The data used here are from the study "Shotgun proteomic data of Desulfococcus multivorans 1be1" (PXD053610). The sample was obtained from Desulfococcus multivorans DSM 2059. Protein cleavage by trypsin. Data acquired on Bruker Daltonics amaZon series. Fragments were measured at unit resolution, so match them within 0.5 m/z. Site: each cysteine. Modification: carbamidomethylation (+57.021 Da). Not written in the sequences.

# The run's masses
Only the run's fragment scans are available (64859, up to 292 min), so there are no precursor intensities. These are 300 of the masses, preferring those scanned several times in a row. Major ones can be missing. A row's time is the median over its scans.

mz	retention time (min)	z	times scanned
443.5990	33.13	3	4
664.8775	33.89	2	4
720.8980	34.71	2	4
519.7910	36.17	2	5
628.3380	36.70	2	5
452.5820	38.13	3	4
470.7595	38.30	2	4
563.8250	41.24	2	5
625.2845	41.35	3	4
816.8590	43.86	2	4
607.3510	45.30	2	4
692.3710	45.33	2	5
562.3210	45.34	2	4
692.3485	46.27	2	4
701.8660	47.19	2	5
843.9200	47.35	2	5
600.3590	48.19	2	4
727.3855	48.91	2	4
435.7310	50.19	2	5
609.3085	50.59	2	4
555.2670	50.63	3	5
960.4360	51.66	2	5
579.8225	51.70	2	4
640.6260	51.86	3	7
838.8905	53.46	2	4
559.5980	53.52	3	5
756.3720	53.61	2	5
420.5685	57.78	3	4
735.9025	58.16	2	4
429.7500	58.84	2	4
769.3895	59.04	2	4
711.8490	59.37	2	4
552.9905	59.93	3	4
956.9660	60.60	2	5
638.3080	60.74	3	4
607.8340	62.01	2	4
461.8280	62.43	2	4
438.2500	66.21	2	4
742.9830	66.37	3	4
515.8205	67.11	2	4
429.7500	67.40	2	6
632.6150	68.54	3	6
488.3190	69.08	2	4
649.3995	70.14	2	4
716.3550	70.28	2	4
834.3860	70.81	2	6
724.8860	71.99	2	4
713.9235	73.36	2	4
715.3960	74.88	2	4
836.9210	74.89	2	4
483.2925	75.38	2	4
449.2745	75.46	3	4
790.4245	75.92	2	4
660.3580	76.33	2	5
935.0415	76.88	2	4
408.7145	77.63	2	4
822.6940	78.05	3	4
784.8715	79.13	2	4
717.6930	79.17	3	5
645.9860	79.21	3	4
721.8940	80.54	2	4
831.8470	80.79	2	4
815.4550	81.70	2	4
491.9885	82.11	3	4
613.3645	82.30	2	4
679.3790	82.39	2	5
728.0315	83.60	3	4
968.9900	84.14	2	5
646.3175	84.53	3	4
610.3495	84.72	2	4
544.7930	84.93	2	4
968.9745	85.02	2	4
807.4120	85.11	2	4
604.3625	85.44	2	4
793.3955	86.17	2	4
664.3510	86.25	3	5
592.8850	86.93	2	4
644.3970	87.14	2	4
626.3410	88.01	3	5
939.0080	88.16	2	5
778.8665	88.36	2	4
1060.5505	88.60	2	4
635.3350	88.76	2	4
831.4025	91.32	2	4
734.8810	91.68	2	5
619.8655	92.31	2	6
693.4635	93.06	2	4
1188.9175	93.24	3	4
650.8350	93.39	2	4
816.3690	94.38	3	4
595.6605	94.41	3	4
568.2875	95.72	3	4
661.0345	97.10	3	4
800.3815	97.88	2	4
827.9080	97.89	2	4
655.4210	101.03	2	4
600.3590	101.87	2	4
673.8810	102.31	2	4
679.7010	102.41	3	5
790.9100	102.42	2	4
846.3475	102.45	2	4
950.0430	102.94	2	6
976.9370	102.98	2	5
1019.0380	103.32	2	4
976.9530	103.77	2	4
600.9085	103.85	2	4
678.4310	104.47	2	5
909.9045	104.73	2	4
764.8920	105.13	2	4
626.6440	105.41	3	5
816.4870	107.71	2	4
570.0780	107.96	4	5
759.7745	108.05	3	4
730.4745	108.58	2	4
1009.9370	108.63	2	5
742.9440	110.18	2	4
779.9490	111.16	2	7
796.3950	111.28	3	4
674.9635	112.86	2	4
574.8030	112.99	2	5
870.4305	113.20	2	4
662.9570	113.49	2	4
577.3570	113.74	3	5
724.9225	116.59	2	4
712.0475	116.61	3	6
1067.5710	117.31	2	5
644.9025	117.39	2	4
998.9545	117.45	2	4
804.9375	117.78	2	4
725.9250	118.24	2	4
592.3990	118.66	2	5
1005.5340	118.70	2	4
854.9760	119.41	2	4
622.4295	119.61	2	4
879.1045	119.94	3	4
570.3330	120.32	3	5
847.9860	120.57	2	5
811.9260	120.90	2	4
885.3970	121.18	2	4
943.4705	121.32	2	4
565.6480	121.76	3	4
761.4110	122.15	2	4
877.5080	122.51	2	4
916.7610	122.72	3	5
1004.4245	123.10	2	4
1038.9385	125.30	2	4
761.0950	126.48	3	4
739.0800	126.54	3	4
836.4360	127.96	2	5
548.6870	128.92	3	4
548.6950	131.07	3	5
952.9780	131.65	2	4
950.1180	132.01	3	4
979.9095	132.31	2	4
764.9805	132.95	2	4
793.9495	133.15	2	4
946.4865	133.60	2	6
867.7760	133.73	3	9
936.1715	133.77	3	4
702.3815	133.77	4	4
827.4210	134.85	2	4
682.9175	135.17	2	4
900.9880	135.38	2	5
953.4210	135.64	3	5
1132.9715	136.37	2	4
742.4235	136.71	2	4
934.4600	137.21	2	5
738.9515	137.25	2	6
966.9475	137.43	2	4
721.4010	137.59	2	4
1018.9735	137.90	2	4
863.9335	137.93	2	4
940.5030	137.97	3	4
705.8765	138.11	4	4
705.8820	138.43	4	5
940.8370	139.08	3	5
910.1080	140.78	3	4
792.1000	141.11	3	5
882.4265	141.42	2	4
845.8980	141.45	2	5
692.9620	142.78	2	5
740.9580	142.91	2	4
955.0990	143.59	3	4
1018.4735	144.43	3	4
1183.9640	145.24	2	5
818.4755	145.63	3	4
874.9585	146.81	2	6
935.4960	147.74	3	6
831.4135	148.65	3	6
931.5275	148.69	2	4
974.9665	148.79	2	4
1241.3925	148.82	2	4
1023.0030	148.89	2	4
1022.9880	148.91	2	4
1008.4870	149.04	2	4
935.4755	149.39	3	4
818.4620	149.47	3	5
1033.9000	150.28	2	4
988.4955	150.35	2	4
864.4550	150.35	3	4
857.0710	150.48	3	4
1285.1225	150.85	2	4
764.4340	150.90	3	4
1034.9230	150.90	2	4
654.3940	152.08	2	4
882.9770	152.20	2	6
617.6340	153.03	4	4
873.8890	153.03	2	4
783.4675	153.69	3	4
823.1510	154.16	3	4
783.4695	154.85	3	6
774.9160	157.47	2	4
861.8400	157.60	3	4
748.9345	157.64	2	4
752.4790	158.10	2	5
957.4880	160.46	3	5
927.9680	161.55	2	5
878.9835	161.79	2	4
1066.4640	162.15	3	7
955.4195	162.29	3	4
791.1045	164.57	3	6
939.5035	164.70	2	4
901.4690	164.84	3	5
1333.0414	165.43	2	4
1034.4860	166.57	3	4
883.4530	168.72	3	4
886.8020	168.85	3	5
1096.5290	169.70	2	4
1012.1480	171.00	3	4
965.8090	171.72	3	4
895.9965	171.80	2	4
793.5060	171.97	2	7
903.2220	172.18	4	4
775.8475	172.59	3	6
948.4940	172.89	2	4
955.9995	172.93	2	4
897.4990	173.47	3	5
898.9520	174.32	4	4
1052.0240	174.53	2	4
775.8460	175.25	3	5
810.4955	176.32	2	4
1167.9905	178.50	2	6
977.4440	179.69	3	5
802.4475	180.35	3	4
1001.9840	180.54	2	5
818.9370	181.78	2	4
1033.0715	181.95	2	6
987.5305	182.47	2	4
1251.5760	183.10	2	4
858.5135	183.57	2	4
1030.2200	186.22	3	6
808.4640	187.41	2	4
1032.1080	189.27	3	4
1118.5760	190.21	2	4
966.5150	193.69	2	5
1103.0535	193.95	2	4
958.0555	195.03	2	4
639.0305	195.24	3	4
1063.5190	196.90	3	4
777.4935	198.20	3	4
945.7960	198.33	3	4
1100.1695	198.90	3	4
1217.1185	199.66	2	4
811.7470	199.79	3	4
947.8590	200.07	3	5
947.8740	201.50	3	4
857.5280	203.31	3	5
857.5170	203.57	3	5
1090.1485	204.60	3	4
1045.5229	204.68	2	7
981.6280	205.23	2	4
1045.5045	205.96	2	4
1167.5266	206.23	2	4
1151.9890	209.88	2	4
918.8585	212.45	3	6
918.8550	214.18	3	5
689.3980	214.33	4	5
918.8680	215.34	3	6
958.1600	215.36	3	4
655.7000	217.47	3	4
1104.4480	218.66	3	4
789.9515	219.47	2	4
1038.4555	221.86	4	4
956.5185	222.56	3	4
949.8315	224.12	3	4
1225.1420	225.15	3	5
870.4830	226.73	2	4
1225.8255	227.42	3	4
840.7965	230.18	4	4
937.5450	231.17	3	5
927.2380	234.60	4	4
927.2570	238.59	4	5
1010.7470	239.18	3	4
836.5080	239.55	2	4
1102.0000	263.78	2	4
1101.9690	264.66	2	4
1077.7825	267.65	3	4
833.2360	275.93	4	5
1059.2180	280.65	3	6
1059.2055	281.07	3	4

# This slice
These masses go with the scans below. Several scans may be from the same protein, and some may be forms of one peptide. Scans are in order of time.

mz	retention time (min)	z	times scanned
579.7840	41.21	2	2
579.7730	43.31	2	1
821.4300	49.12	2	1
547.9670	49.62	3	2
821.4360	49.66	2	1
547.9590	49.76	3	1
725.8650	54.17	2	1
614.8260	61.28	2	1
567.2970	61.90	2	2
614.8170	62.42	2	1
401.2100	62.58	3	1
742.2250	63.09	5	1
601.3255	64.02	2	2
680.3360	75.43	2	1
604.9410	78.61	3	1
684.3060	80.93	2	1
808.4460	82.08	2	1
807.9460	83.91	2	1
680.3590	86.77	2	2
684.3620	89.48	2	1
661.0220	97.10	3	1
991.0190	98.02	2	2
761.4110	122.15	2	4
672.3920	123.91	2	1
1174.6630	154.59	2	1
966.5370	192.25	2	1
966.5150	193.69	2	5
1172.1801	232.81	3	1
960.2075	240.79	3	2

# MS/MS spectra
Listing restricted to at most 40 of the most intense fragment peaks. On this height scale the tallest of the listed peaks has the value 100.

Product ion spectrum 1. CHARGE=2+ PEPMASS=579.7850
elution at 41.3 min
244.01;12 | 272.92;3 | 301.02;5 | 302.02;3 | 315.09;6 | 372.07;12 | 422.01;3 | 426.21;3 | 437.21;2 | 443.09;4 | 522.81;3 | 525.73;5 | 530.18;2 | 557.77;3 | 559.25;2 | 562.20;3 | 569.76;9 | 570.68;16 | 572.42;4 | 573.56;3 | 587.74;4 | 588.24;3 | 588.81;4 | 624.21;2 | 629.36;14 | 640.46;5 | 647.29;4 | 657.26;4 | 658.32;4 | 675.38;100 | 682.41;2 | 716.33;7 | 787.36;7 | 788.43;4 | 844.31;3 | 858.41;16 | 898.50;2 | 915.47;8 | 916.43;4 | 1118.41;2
Fragment ions: y2 +PK (244.01), y6 (572.42), y7 +G (629.36), y10 +AAS (858.41), y11^2 +W (522.81), b2 +NW (301.02), b5 +AAS (530.18), b9 (844.31), b10 +A (915.47), a6 (559.25), b3 or y4 (372.07), parent-H2O^2 (570.68), b10+i (916.43)
Potential peptides:
1. NWAASGEAGAPK (98%)

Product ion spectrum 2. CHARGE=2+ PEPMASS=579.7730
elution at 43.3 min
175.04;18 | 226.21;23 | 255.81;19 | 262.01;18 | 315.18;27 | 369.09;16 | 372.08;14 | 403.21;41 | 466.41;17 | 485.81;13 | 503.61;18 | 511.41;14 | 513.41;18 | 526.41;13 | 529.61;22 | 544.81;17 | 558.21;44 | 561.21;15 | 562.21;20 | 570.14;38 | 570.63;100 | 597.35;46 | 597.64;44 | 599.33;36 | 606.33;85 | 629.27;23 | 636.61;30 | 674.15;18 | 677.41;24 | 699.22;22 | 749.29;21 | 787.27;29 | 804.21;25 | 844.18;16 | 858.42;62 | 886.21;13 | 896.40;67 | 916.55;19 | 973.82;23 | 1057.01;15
Same precursor as scan 1, but 2 min later. Shared peaks include that scan's b9, y7 and y10.
Fragment ions: y3 +APK (315.18), y7 (629.27), y10 +AAS (858.42), b9 (844.18), b7-NH3 (699.22), b3 or y4 (372.08), b8 or y9 (787.27), parent-H2O^2 (570.63)
Potential peptides:
1. NWAASGEAGAPK (90%)

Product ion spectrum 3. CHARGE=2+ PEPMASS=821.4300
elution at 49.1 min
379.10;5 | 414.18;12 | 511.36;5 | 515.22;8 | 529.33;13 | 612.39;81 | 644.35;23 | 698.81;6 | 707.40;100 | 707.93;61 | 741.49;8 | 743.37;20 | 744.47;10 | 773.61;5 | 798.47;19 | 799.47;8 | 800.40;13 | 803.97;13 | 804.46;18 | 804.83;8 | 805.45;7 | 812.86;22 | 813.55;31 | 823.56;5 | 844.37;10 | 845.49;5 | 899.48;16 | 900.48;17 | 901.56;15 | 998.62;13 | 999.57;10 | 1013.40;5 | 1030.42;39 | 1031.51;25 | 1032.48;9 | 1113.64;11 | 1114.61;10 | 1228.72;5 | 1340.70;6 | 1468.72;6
Fragment ions: y4 (515.22), y5 +P (612.39), y6 +E (741.49), y7 +G (798.47), y8 +T (899.48), y9 +V (998.62), y10 +D (1113.64), y11 +D (1228.72), y13^2 +GK (707.40), b4 (414.18), b5 +D (529.33), b6 +D (644.35), b7 +V (743.37), b8 +T (844.37), b10 +GE (1030.42), b5-H2O (511.36), b10-NH3 (1013.40), b7+i (744.47), y7+i (799.47), b8+i (845.49), y9+i (999.57), b10+i (1031.51), y10+i (1114.61)
Potential peptides:
1. VEGKDDVTGEPLVQR (99%)

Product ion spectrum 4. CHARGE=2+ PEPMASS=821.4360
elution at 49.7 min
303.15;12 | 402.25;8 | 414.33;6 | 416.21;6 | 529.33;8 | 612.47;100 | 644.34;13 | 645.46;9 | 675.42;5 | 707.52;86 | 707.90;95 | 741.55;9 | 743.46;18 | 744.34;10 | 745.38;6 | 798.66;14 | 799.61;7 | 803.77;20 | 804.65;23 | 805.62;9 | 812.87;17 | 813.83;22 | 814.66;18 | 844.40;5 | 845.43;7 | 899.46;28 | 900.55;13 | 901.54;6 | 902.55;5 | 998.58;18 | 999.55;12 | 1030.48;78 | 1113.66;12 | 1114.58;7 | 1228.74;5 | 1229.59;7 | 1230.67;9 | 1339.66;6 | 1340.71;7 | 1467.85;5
Same precursor as scan 3. Shared peaks include that scan's y5, y6, y7, y8, y9, y10, y11 and y13^2.
Fragment ions: y2 +QR (303.15), y3 +V (402.25), y5 +PL (612.47), y6 +E (741.55), y7 +G (798.66), y8 +T (899.46), y9 +V (998.58), y10 +D (1113.66), y11 +D (1228.74), y13^2 +GK (707.52), b4 (414.33), b5 +D (529.33), b6 +D (644.34), b7 +V (743.46), b8 +T (844.40), b10 +GE (1030.48), b14 (1467.85), b7+i (744.34), y7+i (799.61), y8+i (900.55), y9+i (999.55), y10+i (1114.58)
Potential peptides:
1. VEGKDDVTGEPLVQR (99%)

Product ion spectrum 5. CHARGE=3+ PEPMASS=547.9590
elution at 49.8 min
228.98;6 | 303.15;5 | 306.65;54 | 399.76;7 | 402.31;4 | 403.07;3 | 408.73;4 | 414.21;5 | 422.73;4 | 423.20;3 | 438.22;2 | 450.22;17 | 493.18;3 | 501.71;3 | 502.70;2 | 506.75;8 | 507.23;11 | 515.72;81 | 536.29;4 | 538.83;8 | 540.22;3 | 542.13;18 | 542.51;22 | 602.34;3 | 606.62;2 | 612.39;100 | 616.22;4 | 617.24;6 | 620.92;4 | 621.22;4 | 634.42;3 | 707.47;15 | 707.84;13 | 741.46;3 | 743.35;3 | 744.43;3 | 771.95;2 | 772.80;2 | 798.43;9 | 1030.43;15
Same neutral mass as scan 4, at another charge and at about the same time. Shared peaks include that scan's b7, b10, y2, y3, y5, y6, y7 and y13^2.
Fragment ions: y2 +QR (303.15), y3 +V (402.31), y5 +PL (612.39), y5^2 (306.65), y6 +E (741.46), y7 +G (798.43), y7^2 (399.76), y8^2 +T (450.22), y13^2 (707.47), y14^2 +E (771.95), b2 +VE (228.98), b4 +GK (414.21), b7 +DDV (743.35), b8^2 +T (422.73), b10 +GE (1030.43), b10^2 (515.72), b12^2 +PL (620.92), b10-H2O^2 (506.75), parent-H2O^3 (542.13)
Potential peptides:
1. VEGKDDVTGEPLVQR (99%)

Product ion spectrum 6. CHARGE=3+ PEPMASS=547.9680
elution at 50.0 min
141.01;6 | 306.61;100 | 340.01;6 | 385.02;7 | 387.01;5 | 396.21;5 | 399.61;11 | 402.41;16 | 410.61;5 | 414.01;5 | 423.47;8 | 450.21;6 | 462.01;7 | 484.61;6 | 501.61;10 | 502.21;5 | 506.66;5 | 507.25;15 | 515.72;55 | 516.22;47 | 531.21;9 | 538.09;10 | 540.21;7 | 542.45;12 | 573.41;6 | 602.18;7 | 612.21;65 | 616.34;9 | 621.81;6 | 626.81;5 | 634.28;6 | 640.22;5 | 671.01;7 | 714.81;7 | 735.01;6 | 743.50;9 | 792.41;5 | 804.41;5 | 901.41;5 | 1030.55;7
The same neutral mass as scan 4, in a different charge state and at about the same time. Recurring here: scan 4's b7, b10 and y3.
Fragment ions: y3 +VQR (402.41), y5^2 +PL (306.61), y7^2 +GE (399.61), b7 (743.50), b9 +TG (901.41), b10 +E (1030.55), b10^2 (516.22), b8-H2O^2 (414.01), b12-H2O^2 (612.21), a6 (616.34)
Potential peptides:
1. VEGKDDVTGEPLVQR (99%)

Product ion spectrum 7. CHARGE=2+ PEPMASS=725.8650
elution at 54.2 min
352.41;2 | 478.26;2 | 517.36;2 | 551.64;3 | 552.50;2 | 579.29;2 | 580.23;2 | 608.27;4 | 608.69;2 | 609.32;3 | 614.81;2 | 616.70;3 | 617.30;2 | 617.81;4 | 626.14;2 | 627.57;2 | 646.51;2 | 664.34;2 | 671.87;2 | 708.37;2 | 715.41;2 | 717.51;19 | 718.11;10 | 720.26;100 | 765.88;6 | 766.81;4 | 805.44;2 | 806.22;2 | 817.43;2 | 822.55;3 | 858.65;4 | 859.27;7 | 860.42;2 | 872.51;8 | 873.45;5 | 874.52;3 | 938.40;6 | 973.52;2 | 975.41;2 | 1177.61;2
Fragment ions: y4 (517.36), y5 +E (646.51), y7 +PE (872.51), b4 (478.26), b5 +T (579.29), b7 +PE (805.44), y7+i (873.45)
Potential peptides:
1. FAQMTPEEIKEK (99%)

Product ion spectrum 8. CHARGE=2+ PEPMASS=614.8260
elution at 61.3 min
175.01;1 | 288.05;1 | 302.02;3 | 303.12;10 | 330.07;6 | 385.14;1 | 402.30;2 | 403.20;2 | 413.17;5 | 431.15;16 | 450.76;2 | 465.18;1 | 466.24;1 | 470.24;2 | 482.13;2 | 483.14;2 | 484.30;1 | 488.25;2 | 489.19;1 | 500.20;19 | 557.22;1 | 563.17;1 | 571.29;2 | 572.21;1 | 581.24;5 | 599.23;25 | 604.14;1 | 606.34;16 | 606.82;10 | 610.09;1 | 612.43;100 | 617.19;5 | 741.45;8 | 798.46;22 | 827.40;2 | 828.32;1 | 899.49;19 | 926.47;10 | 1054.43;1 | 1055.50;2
Relative to scan 3, the neutral mass is about 413.21 Da lighter. Shared peaks include that scan's y5, y6, y7 and y8. Shifted by that mass: that scan's b7 to 330.07 (b3 here), b8 to 431.15 (b4 here), b10 to 617.19 (b6 here).
Fragment ions: y2 +QR (303.12), y3 +V (402.30), y5 +PL (612.43), y6 +E (741.45), y7 +G (798.46), y8 +T (899.49), y9^2 +V (500.20), b3 +DDV (330.07), b4 +T (431.15), b5 +G (488.25), b6 +E (617.19), b8 +PL (827.40), b9 +V (926.47), b4-H2O (413.17), b5-H2O (470.24), b6-H2O (599.23), a3 (302.02), a4 (403.20), b8+i (828.32)
Potential peptides:
1. DDVTGEPLVQR (99%)

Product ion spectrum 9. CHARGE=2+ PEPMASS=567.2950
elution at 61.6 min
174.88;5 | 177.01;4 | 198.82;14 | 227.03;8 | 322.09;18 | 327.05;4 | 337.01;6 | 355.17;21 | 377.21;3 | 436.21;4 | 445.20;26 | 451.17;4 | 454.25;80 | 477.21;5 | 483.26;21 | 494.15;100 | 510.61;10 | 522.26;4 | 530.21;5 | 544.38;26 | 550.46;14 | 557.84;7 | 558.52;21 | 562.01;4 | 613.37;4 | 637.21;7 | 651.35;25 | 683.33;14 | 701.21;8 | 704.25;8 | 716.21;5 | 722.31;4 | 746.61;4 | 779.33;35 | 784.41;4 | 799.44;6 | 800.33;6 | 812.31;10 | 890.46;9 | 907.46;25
Fragment ions: y2 +FR (322.09), y3 +E (451.17), y4 +A (522.26), y5 +E (651.35), y6 +A (722.31), y7 +G (779.33), y8 +Q (907.46), y8^2 (454.25), y9^2 +I (510.61), b2 +LI (227.03), b3 +Q (355.17), b5 +GA (483.26), b7 +EA (683.33), b8 +E (812.31), y6-H2O (704.25), y8-NH3 (890.46), y8-H2O^2 (445.20), b3-H2O (337.01), a8 (784.41), parent-H2O^2 (558.52)
Potential peptides:
1. LIQGAEAEFR (99%)

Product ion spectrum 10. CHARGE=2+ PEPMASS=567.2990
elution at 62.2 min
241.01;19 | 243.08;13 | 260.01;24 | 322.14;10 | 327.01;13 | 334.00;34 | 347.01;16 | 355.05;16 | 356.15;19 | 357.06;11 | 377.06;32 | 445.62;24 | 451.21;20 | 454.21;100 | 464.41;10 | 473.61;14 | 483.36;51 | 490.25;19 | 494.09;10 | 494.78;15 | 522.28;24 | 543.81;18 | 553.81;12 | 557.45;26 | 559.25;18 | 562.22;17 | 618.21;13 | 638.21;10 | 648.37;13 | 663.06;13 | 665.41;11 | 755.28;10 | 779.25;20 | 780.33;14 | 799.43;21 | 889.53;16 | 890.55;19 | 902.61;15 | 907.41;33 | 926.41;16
The same precursor as scan 9. The peaks in common include scan 9's b3, b5, y2, y3, y4, y7, y8 and y8^2.
Fragment ions: y2 +FR (322.14), y3 +E (451.21), y4 +A (522.28), y7 +GAE (779.25), y8 +Q (907.41), y8^2 (454.21), b3 +LIQ (355.05), b5 +GA (483.36), b7-H2O (665.41)
Potential peptides:
1. LIQGAEAEFR (99%)

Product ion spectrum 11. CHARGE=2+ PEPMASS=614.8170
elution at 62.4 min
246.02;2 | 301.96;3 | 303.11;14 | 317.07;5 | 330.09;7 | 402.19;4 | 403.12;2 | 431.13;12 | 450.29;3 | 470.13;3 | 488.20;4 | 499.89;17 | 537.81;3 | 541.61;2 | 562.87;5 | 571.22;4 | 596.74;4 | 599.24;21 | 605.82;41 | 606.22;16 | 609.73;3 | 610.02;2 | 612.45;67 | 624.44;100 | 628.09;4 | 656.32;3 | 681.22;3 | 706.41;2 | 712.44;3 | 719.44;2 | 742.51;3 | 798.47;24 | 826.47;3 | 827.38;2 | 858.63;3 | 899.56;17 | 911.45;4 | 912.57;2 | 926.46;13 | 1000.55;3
The same precursor as scan 8. Shared peaks include scan 8's b8, b9, y2, y3, y5, y7, y8 and y9^2.
Fragment ions: y2 +QR (303.11), y3 +V (402.19), y5 +PL (612.45), y7 +GE (798.47), y8 +T (899.56), y8^2 (450.29), y9^2 +V (499.89), b3 +DDV (330.09), b4 +T (431.13), b5 +G (488.20), b8 +EPL (827.38), b9 +V (926.46), b5-H2O (470.13), b6-H2O (599.24), parent-H2O^2 (605.82)
Potential peptides:
1. DDVTGEPLVQR (99%)

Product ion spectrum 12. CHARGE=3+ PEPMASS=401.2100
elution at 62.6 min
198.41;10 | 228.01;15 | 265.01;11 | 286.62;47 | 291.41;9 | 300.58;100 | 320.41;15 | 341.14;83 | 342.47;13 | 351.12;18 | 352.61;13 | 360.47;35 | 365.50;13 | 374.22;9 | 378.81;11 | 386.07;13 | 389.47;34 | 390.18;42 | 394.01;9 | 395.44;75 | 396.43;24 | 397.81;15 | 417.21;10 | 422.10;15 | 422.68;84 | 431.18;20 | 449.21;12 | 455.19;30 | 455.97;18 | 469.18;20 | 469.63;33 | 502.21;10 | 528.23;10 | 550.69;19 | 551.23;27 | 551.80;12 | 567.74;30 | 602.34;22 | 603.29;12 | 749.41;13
Fragment ions: y3 +PPK (341.14), y4 +N (455.19), y5 +F (602.34), y6^2 +V (351.12), y8^2 +HV (469.63), y9^2 +Y (551.23), b2 +TY (265.01), b5^2 +HVV (300.58), b7^2 +FN (431.18), b9^2 +PP (528.23), b6^2 or a3 (374.22), parent-H2O^3 (395.44)
Potential peptides:
1. TYHVVFNPPK (98%)

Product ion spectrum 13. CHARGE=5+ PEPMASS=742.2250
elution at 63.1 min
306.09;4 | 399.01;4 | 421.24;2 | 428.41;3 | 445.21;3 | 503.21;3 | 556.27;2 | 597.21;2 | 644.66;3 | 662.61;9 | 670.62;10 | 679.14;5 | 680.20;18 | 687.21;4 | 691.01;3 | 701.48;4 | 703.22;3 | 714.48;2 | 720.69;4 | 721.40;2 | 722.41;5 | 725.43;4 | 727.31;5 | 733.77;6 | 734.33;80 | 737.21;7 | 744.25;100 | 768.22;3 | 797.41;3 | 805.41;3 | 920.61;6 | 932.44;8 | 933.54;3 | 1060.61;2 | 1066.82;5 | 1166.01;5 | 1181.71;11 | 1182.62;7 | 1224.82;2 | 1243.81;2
Fragment ions: none made
Potential peptides: no confident match

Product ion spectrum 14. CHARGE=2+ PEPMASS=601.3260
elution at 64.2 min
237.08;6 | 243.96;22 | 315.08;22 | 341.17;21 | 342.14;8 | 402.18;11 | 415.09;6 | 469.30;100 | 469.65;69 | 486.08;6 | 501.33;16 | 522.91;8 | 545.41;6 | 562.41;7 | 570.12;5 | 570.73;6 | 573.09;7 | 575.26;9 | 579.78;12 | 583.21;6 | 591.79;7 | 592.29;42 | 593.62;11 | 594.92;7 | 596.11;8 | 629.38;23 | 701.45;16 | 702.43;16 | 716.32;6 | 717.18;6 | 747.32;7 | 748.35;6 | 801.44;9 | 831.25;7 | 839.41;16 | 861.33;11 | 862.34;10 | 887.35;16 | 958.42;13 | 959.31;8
Fragment ions: y2 +PK (243.96), y3 +P (341.17), y6 +VFN (701.45), y8^2 +HV (469.30), b3 +TYH (402.18), b4 +V (501.33), b6 +VF (747.32), b7 +N (861.33), b8 +P (958.42), a2 (237.08), parent-H2O^2 (592.29), b8+i (959.31)
Potential peptides:
1. TYHVVFNPPK (99%)

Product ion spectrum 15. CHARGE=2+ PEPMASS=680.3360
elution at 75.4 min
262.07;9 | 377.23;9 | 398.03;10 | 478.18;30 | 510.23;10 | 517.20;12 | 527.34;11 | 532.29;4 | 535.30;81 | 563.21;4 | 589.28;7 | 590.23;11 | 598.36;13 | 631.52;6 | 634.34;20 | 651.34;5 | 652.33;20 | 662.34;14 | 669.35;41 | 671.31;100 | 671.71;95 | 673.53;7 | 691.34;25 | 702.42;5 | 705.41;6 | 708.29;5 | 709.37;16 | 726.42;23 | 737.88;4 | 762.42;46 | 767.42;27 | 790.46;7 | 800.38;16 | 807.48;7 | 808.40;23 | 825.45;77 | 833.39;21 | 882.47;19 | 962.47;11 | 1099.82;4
Fragment ions: y2 +SR (262.07), y3 +D (377.23), y4 +T (478.18), y5 +G (535.30), y6 +V (634.34), y7 +G (691.34), y8 +A (762.42), y9 +A (833.39), y10 +E (962.47), b5 (527.34), b6 +A (598.36), b7 +A (669.35), b8 +G (726.42), b9 +V (825.45), b10 +G (882.47), y5-H2O (517.20), b5-NH3 (510.23), b7-H2O (651.34), b7-NH3 (652.33), b8-H2O (708.29), b8-NH3 (709.37), b9-H2O (807.48), b9-NH3 (808.40), parent-H2O^2 (671.31)
Potential peptides:
1. GLNLEAAGVGTDSR (99%)

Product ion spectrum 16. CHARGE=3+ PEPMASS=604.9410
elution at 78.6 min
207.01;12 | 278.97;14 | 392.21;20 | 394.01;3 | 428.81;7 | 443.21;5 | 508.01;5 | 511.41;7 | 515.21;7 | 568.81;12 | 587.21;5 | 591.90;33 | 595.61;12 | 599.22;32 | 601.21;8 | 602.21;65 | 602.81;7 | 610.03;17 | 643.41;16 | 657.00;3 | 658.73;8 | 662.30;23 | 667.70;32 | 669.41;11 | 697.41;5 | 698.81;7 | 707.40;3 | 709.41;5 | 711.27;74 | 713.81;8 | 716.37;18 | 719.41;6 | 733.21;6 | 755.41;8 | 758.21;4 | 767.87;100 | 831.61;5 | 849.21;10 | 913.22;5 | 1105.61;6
Fragment ions: y6 (610.03), y7 +V (709.41), y14^2 (711.27), y15^2 +L (767.87), b2 +YD (278.97), b3 +L (392.21), b11^2 (602.21), y12-H2O^2 (601.21), b9-H2O^2 (515.21), b12-H2O^2 or y13-H2O^2 (658.73), y13^2 or b12^2 (667.70), parent-H2O^3 (599.22)
Potential peptides:
1. YDLSDRPAEGVMMSGGK (90%)

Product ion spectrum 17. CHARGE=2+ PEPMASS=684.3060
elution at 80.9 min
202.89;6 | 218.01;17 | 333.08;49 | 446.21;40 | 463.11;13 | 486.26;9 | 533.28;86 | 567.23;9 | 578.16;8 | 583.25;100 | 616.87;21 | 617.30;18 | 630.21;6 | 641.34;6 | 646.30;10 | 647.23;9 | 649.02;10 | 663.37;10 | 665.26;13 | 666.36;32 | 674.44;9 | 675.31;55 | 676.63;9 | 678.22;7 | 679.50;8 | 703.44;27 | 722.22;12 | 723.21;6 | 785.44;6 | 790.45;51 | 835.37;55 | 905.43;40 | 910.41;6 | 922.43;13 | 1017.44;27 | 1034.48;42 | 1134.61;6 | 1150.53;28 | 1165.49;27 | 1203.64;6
Fragment ions: y2 +AK (218.01), y3 +D (333.08), y4 +I (446.21), y5 +S (533.28), y6 +L (646.30), y7 +G (703.44), y8 +S (790.45), y9 +D (905.43), y10 +E (1034.48), y11 +M (1165.49), y11^2 (583.25), b2 +MA (202.89), b4 +ME (463.11), b5 +D (578.16), b6 +S (665.26), b7 +G (722.22), b8 +L (835.37), b9 +S (922.43), b11 +ID (1150.53), b12-H2O (1203.64), b10-H2O or y10-NH3 (1017.44), parent-H2O^2 (675.31), b7+i (723.21)
Potential peptides:
1. MAMEDSGLSIDAK (99%)

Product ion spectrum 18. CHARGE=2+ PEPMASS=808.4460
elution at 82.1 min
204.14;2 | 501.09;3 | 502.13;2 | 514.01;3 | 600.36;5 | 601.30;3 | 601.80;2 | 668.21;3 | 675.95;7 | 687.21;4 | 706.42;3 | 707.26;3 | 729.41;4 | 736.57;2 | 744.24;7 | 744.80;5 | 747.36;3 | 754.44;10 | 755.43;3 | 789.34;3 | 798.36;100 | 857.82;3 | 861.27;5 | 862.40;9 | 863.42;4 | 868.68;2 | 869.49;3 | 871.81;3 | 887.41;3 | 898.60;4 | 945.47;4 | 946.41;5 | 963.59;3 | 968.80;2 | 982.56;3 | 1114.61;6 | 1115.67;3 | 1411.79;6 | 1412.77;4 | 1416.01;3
Fragment ions: y2 +GK (204.14), y7 (754.44), y8 +N (868.68), y10 +VF (1114.61), y12^2 +HV (675.95), b4 (501.09), b5 +V (600.36), b6 +F (747.36), b7 +N (861.27), b12 (1411.79), y7-H2O (736.57), b6-H2O (729.41), b5+i (601.30), y7+i (755.43), y10+i (1115.67), b12+i (1412.77)
Potential peptides:
1. TYHVVFNPPKVEGK picked at isotope +1 (90%)

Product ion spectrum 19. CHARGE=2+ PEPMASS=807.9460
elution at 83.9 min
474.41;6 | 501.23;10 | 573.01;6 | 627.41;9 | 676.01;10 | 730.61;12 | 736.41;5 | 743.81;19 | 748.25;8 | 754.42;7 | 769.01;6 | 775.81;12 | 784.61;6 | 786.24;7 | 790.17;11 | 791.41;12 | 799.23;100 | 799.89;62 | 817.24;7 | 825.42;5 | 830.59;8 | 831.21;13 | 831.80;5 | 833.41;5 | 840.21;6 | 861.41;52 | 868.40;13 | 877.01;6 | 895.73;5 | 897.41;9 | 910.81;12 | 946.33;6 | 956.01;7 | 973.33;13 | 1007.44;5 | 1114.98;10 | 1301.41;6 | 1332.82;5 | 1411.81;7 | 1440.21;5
Relative to scan 14, the neutral mass is about 413.24 Da heavier. Recurring here: that scan's b4 and b7. Shifted by that mass, divided by the ion's charge: that scan's y3 to 754.42 (y7 here), y8^2 to 676.01 (y12^2 here).
Fragment ions: y7 (754.42), y8 +N (868.40), y12^2 (676.01), b4 (501.23), b7 +VFN (861.41), b12 (1411.81), y7-H2O (736.41), y12-H2O (1332.82), a7 (833.41), parent-H2O^2 (799.23), parent-NH3^2 (799.89)
Potential peptides:
1. TYHVVFNPPKVEGK (90%)

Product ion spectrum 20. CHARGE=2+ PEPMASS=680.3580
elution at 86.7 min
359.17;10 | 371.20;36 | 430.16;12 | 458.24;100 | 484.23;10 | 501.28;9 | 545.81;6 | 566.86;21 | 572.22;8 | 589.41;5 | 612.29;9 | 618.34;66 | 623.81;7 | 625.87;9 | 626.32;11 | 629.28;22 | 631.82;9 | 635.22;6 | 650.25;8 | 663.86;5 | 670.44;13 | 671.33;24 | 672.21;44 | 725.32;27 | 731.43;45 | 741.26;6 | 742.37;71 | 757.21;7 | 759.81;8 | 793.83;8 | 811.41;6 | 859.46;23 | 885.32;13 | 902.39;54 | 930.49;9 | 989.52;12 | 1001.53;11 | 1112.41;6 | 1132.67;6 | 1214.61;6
Fragment ions: y3 +PVR (371.20), y4 +S (458.24), y5 +C (618.34), y6 +L (731.43), y7 +Q (859.46), y8 +A (930.49), y9 +A (1001.53), y10 +M (1132.67), y10^2 (566.86), y11^2 +L (623.81), b3 +NLM (359.17), b4 +A (430.16), b5 +A (501.28), b6 +Q (629.28), b7 +L (742.37), b8 +C (902.39), b9 +S (989.52), b5-NH3 (484.23), b6-NH3 (612.29), b7-NH3 (725.32), b8-NH3 (885.32), parent-H2O^2 (671.33), parent-NH3^2 (672.21)
Potential peptides:
1. NLMAAQLCSPVR (99%)

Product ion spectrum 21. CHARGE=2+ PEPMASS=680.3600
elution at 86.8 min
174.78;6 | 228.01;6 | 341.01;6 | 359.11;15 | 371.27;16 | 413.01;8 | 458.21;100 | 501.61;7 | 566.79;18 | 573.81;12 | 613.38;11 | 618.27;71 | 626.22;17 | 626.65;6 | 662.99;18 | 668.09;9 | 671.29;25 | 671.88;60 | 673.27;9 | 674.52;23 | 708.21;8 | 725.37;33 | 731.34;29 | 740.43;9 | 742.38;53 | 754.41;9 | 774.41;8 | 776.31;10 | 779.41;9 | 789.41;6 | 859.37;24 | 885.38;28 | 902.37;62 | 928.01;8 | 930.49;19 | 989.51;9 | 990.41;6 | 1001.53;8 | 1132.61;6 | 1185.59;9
The same precursor as scan 20 and at about the same time. The peaks in common include scan 20's y4, y5, y6, y7, y8, y9, y10 and y10^2.
Fragment ions: y3 +PVR (371.27), y4 +S (458.21), y5 +C (618.27), y6 +L (731.34), y7 +Q (859.37), y8 +A (930.49), y9 +A (1001.53), y10 +M (1132.61), y10^2 (566.79), b2 +NL (228.01), b3 +M (359.11), b7 (742.38), b8 +C (902.37), b9 +S (989.51), b11 +PV (1185.59), b3-H2O (341.01), b4-NH3 (413.01), b7-NH3 (725.37), b8-NH3 (885.38), parent-H2O^2 (671.29), b9+i (990.41)
Potential peptides:
1. NLMAAQLCSPVR (99%)

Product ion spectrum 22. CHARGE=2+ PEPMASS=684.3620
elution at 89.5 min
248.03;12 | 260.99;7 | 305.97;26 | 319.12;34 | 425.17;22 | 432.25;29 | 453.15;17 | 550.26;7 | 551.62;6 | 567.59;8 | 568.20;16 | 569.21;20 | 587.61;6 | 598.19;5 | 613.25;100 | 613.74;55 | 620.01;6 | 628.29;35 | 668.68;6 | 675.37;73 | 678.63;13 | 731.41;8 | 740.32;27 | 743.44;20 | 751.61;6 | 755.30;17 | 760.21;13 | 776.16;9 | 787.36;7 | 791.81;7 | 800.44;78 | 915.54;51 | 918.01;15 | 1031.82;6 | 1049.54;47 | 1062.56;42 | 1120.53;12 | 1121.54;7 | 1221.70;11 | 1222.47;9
Fragment ions: y2 +TK (248.03), y3 +A (319.12), y4 +I (432.25), y6 +PV (628.29), y7 +D (743.44), y8 +G (800.44), y9 +D (915.54), y10 +F (1062.56), y11^2 +Y (613.25), b4 (453.15), b5 +D (568.20), b7 +GD (740.32), b10 +PVI (1049.54), b11 +A (1120.53), b12 +T (1221.70), b5-H2O (550.26), a4 (425.17), b3 or y6-H2O^2 (305.97), parent-H2O^2 (675.37), b11+i (1121.54)
Potential peptides:
1. AAYFDGDPVIATK (99%)

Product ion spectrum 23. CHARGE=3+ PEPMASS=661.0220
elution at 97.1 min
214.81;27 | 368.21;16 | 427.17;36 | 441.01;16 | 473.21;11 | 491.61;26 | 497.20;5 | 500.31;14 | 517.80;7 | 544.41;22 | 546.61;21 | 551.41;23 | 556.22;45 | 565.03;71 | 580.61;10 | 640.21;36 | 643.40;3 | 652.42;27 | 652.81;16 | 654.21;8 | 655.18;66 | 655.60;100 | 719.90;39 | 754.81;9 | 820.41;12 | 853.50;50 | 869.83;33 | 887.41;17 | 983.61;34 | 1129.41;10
Fragment ions: y3 +YYK (473.21), y4 +A (544.41), y5 +V (643.40), y7 +PL (853.50), y7^2 (427.17), y13^2 (820.41), y14^2 +V (869.83), y14^3 (580.61), b8^2 (500.31), b9^2 +E (565.03), b13^2 (754.81), parent-H2O^3 (655.18)
Potential peptides:
1. LEVYHQQTEPLVAYYK (90%)

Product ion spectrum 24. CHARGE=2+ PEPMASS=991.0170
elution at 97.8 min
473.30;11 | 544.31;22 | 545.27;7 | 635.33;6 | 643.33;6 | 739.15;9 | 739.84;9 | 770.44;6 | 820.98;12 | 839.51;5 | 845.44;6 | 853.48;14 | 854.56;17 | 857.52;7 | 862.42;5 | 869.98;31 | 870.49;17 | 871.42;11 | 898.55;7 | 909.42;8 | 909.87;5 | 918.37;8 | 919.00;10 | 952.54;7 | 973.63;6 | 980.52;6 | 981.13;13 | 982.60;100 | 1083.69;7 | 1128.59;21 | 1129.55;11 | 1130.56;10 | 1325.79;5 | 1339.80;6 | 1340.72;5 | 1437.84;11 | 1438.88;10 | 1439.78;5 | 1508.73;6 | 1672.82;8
The same neutral mass as scan 23, in a different charge state. Recurring here: scan 23's y3, y4, y5, y7 and y14^2.
Fragment ions: y3 +YYK (473.30), y4 +A (544.31), y5 +V (643.33), y7 +PL (853.48), y8 +E (982.60), y9 +T (1083.69), y11 +QQ (1339.80), y12^2 +H (739.15), y14^2 +VY (869.98), b6 (770.44), b7 +Q (898.55), b9 +TE (1128.59), b12 +PLV (1437.84), b13 +A (1508.73), a7 (870.49), y4+i (545.27), b9+i (1129.55), y11+i (1340.72), b12+i (1438.88)
Potential peptides:
1. LEVYHQQTEPLVAYYK (99%)

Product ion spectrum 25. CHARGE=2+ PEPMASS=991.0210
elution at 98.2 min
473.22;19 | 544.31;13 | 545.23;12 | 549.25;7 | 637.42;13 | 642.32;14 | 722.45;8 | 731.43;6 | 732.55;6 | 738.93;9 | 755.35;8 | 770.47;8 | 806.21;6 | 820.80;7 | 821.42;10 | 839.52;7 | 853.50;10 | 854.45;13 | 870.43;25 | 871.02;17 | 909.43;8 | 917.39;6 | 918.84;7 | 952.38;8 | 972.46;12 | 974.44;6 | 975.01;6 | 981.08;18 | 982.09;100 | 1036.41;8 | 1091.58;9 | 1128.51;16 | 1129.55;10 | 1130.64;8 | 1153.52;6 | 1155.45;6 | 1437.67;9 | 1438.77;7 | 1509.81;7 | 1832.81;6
The same precursor as scan 24 and at about the same time. Shared peaks include that scan's b6, b9, b12, y3, y4, y7 and y12^2.
Fragment ions: y3 +YYK (473.22), y4 +A (544.31), y7 +PLV (853.50), y12^2 (738.93), b5 (642.32), b6 +Q (770.47), b9 +QTE (1128.51), b12 +PLV (1437.67), a7 (870.43), parent-H2O^2 (982.09), b9+i (1129.55), b12+i (1438.77)
Potential peptides:
1. LEVYHQQTEPLVAYYK (99%)

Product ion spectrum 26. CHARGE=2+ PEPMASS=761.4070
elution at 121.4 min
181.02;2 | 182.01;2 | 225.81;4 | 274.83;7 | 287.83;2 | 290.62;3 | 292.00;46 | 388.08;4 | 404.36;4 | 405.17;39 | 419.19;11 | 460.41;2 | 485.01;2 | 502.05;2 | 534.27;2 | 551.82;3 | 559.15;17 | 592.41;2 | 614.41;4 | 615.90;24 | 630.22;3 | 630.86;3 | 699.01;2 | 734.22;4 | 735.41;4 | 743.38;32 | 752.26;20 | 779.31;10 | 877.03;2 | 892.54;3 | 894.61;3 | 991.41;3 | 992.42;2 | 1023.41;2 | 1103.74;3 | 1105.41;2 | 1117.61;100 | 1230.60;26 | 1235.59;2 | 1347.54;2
Fragment ions: y3 +MLR (419.19), y4 +D (534.27), y7 +STG (779.31), y8 +I (892.54), y10 +PQ (1117.61), y10^2 (559.15), y11 +I (1230.60), y11^2 (615.90), b2 +YQ (292.00), b3 +I (405.17), b5 +PQ (630.22), b6 +I (743.38), b12 (1347.54), b3-NH3 (388.08), parent-H2O^2 (752.26)
Potential peptides:
1. YQIPQISTGDMLR (99%)

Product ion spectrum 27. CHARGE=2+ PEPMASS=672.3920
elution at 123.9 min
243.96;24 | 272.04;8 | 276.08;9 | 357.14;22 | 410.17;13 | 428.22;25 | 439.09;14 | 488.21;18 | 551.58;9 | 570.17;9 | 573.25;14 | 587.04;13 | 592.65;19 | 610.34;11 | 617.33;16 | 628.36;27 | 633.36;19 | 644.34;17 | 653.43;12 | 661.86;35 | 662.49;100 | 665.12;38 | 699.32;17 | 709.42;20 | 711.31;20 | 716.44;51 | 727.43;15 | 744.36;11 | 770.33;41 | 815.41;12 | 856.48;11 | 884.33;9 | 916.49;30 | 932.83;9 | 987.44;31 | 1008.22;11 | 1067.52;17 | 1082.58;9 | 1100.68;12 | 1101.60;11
Fragment ions: y3 +LPK (357.14), y4 +M (488.21), y5 +E (617.33), y6 +V (716.44), y7 +V (815.41), y8 +T (916.49), b5 (428.22), b7 +TV (628.36), b8 +V (727.43), b9 +E (856.48), b10 +M (987.44), b11 +L (1100.68), y6-NH3 (699.32), b5-H2O (410.17), b7-H2O (610.34), b8-H2O (709.42), b11-H2O (1082.58)
Potential peptides:
1. LGSAVTVVEMLPK (99%)

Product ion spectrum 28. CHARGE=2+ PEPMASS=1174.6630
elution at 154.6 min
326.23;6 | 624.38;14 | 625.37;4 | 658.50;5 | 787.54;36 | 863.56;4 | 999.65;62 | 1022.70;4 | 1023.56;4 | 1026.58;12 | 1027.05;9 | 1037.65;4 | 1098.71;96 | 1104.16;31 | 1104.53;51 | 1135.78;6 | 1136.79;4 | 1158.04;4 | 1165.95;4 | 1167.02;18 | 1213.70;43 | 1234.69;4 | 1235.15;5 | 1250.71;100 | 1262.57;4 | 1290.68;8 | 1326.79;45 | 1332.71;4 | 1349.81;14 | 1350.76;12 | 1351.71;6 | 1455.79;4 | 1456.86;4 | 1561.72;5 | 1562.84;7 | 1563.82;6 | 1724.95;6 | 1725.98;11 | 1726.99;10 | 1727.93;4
Fragment ions: y5 (658.50), y6 +E (787.54), y8 +PD (999.65), y9 +V (1098.71), y10 +D (1213.70), y11 +I (1326.79), y12 +E (1455.79), y15 +AVV (1724.95), b7 (624.38), b11 (1022.70), b12 +I (1135.78), b13 +D (1250.71), b14 +V (1349.81), b7+i (625.37), b12+i (1136.79), b14+i (1350.76), y12+i (1456.86)
Potential peptides:
1. AAGVPIDAVVEIDVPDEEIIKR (90%)

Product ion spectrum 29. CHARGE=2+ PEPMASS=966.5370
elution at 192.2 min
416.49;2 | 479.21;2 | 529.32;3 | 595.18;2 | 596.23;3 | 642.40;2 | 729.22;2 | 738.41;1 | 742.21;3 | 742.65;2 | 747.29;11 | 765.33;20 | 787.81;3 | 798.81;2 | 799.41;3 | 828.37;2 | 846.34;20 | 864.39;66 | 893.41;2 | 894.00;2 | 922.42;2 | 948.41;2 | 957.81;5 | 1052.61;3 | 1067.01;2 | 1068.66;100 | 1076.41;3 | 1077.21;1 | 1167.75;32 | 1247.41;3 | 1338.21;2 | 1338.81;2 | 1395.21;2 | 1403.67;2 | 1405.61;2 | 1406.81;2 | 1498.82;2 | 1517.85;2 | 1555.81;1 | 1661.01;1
Fragment ions: y5 (529.32), y6 +I (642.40), y10 (1068.66), y11 +V (1167.75), y16^2 (799.41), b6 (595.18), b8 +GL (765.33), b9 +V (864.39), b11 +PD (1076.41), b14 +DVI (1403.67), b8-H2O (747.29), b9-H2O (846.34)
Potential peptides:
1. GFMDSGGLVPDDVIIGLVK (99%)

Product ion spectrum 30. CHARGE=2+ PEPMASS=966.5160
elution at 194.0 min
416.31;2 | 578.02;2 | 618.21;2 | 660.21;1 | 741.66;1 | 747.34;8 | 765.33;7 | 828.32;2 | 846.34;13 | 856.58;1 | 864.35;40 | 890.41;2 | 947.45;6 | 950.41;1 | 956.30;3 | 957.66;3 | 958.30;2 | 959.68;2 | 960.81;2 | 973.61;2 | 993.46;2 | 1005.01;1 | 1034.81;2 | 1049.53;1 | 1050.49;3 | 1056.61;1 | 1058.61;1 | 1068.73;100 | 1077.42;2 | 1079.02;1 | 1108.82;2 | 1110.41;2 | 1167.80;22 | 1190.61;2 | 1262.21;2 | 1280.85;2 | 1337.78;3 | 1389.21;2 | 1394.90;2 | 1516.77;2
Same precursor as scan 29, but 2 min later. Shared peaks include that scan's b8, b9, y10 and y11.
Fragment ions: y4 (416.31), y8 (856.58), y10 +PD (1068.73), y11 +V (1167.80), y12 +L (1280.85), y13 +G (1337.78), b8 (765.33), b9 +V (864.35), b15 (1516.77), b8-H2O (747.34), b9-H2O (846.34), parent-H2O^2 (957.66), parent-NH3^2 (958.30)
Potential peptides:
1. GFMDSGGLVPDDVIIGLVK (90%)

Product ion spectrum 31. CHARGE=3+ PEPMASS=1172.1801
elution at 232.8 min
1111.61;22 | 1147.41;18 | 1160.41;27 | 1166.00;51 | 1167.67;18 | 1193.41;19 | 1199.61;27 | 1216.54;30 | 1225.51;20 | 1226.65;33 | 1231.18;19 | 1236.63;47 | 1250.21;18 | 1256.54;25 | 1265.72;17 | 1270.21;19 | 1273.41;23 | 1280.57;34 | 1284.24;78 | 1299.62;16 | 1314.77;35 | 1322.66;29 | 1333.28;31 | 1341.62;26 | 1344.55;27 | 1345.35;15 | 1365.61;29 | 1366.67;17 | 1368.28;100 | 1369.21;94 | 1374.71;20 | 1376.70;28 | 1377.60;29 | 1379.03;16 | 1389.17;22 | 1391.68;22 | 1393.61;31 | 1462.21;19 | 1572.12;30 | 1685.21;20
Fragment ions: none made
Potential peptides: none found

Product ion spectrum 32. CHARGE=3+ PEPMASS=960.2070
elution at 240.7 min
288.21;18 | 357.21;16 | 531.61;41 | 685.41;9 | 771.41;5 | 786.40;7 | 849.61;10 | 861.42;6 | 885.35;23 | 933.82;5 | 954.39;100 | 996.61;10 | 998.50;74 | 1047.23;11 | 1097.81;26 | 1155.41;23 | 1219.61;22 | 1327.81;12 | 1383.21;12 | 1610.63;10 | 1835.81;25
Fragment ions: y18^2 (1047.23), y19^2 +T (1097.81), y20^2 +D (1155.41), y21^2 +E (1219.61), y24^2 +LTL (1383.21), b6 (685.41), b7 +T (786.40), b8 +V (885.35), b9-H2O (996.61), parent-H2O^3 (954.39)
Potential peptides:
1. LLTLEDTVEFFNLIQGLGLTEQEKK (90%)

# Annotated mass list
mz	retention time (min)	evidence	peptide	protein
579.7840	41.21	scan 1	NWAASGEAGAPK	adk
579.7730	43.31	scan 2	NWAASGEAGAPK	adk
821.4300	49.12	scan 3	VEGKDDVTGEPLVQR	adk
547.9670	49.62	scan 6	VEGKDDVTGEPLVQR	adk
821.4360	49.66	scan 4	VEGKDDVTGEPLVQR	adk
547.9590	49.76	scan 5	VEGKDDVTGEPLVQR	adk
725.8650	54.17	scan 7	FAQMTPEEIKEK	Cytochrome c Hsc (S7TXW5)
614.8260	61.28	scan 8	DDVTGEPLVQR	adk
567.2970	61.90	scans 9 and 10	LIQGAEAEFR	Malonyl CoA-acyl carrier protein transacylase (S7TZ28)
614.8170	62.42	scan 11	DDVTGEPLVQR	adk
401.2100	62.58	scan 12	TYHVVFNPPK	adk
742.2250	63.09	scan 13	unassigned	-
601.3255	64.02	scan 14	TYHVVFNPPK	adk
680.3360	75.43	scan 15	GLNLEAAGVGTDSR	Dihydrolipoyl dehydrogenase (S7U1U7)
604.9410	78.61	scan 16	YDLSDRPAEGVMMSGGK	Cytochrome c Hsc (S7TXW5)
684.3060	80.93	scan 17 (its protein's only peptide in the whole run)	MAMEDSGLSIDAK	3-oxoacyl-[acyl-carrier-protein] synthase 2 (S7TVY6) (rests on one peptide)
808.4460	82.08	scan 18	TYHVVFNPPKVEGK picked at isotope +1	adk
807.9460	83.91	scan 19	TYHVVFNPPKVEGK	adk
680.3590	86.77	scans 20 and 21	NLMAAQLCSPVR	Malonyl CoA-acyl carrier protein transacylase (S7TZ28)
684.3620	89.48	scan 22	AAYFDGDPVIATK	Cytochrome c Hsc (S7TXW5)
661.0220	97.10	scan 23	LEVYHQQTEPLVAYYK	adk
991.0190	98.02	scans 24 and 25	LEVYHQQTEPLVAYYK	adk
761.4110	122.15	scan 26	YQIPQISTGDMLR	adk
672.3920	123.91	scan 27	LGSAVTVVEMLPK	Dihydrolipoyl dehydrogenase (S7U1U7)
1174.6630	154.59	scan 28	AAGVPIDAVVEIDVPDEEIIKR	adk
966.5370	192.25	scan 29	GFMDSGGLVPDDVIIGLVK	adk
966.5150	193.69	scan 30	GFMDSGGLVPDDVIIGLVK	adk
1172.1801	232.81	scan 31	unassigned	-
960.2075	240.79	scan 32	LLTLEDTVEFFNLIQGLGLTEQEKK	Cytochrome c Hsc (S7TXW5)

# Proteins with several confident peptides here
- Scans 1, 2, 3, 4, 5, 6, 8, 11, 12, 14, 18, 19, 23, 24, 25, 26, 28, 29 and 30: 9 peptides of Adenylate kinase (adk, S7TWF4). These scans cover residues 24-36, 51-69, 98-119, 132-156 and 168-195 of its 221 residues.
- Scans 7, 16, 22 and 32: 4 peptides of Cytochrome c Hsc (dsmv_1896, S7TXW5). These scans cover residues 71-87, 107-118, 305-317 and 434-458 of its 467 residues.
- Scans 9, 10, 20 and 21: 2 peptides of Malonyl CoA-acyl carrier protein transacylase (dsmv_1722, S7TZ28). These scans cover residues 201-210 and 242-253 of its 311 residues.
- Scans 15 and 27: 2 peptides of Dihydrolipoyl dehydrogenase (dsmv_0071, S7U1U7). These scans cover residues 199-211 and 281-294 of its 470 residues.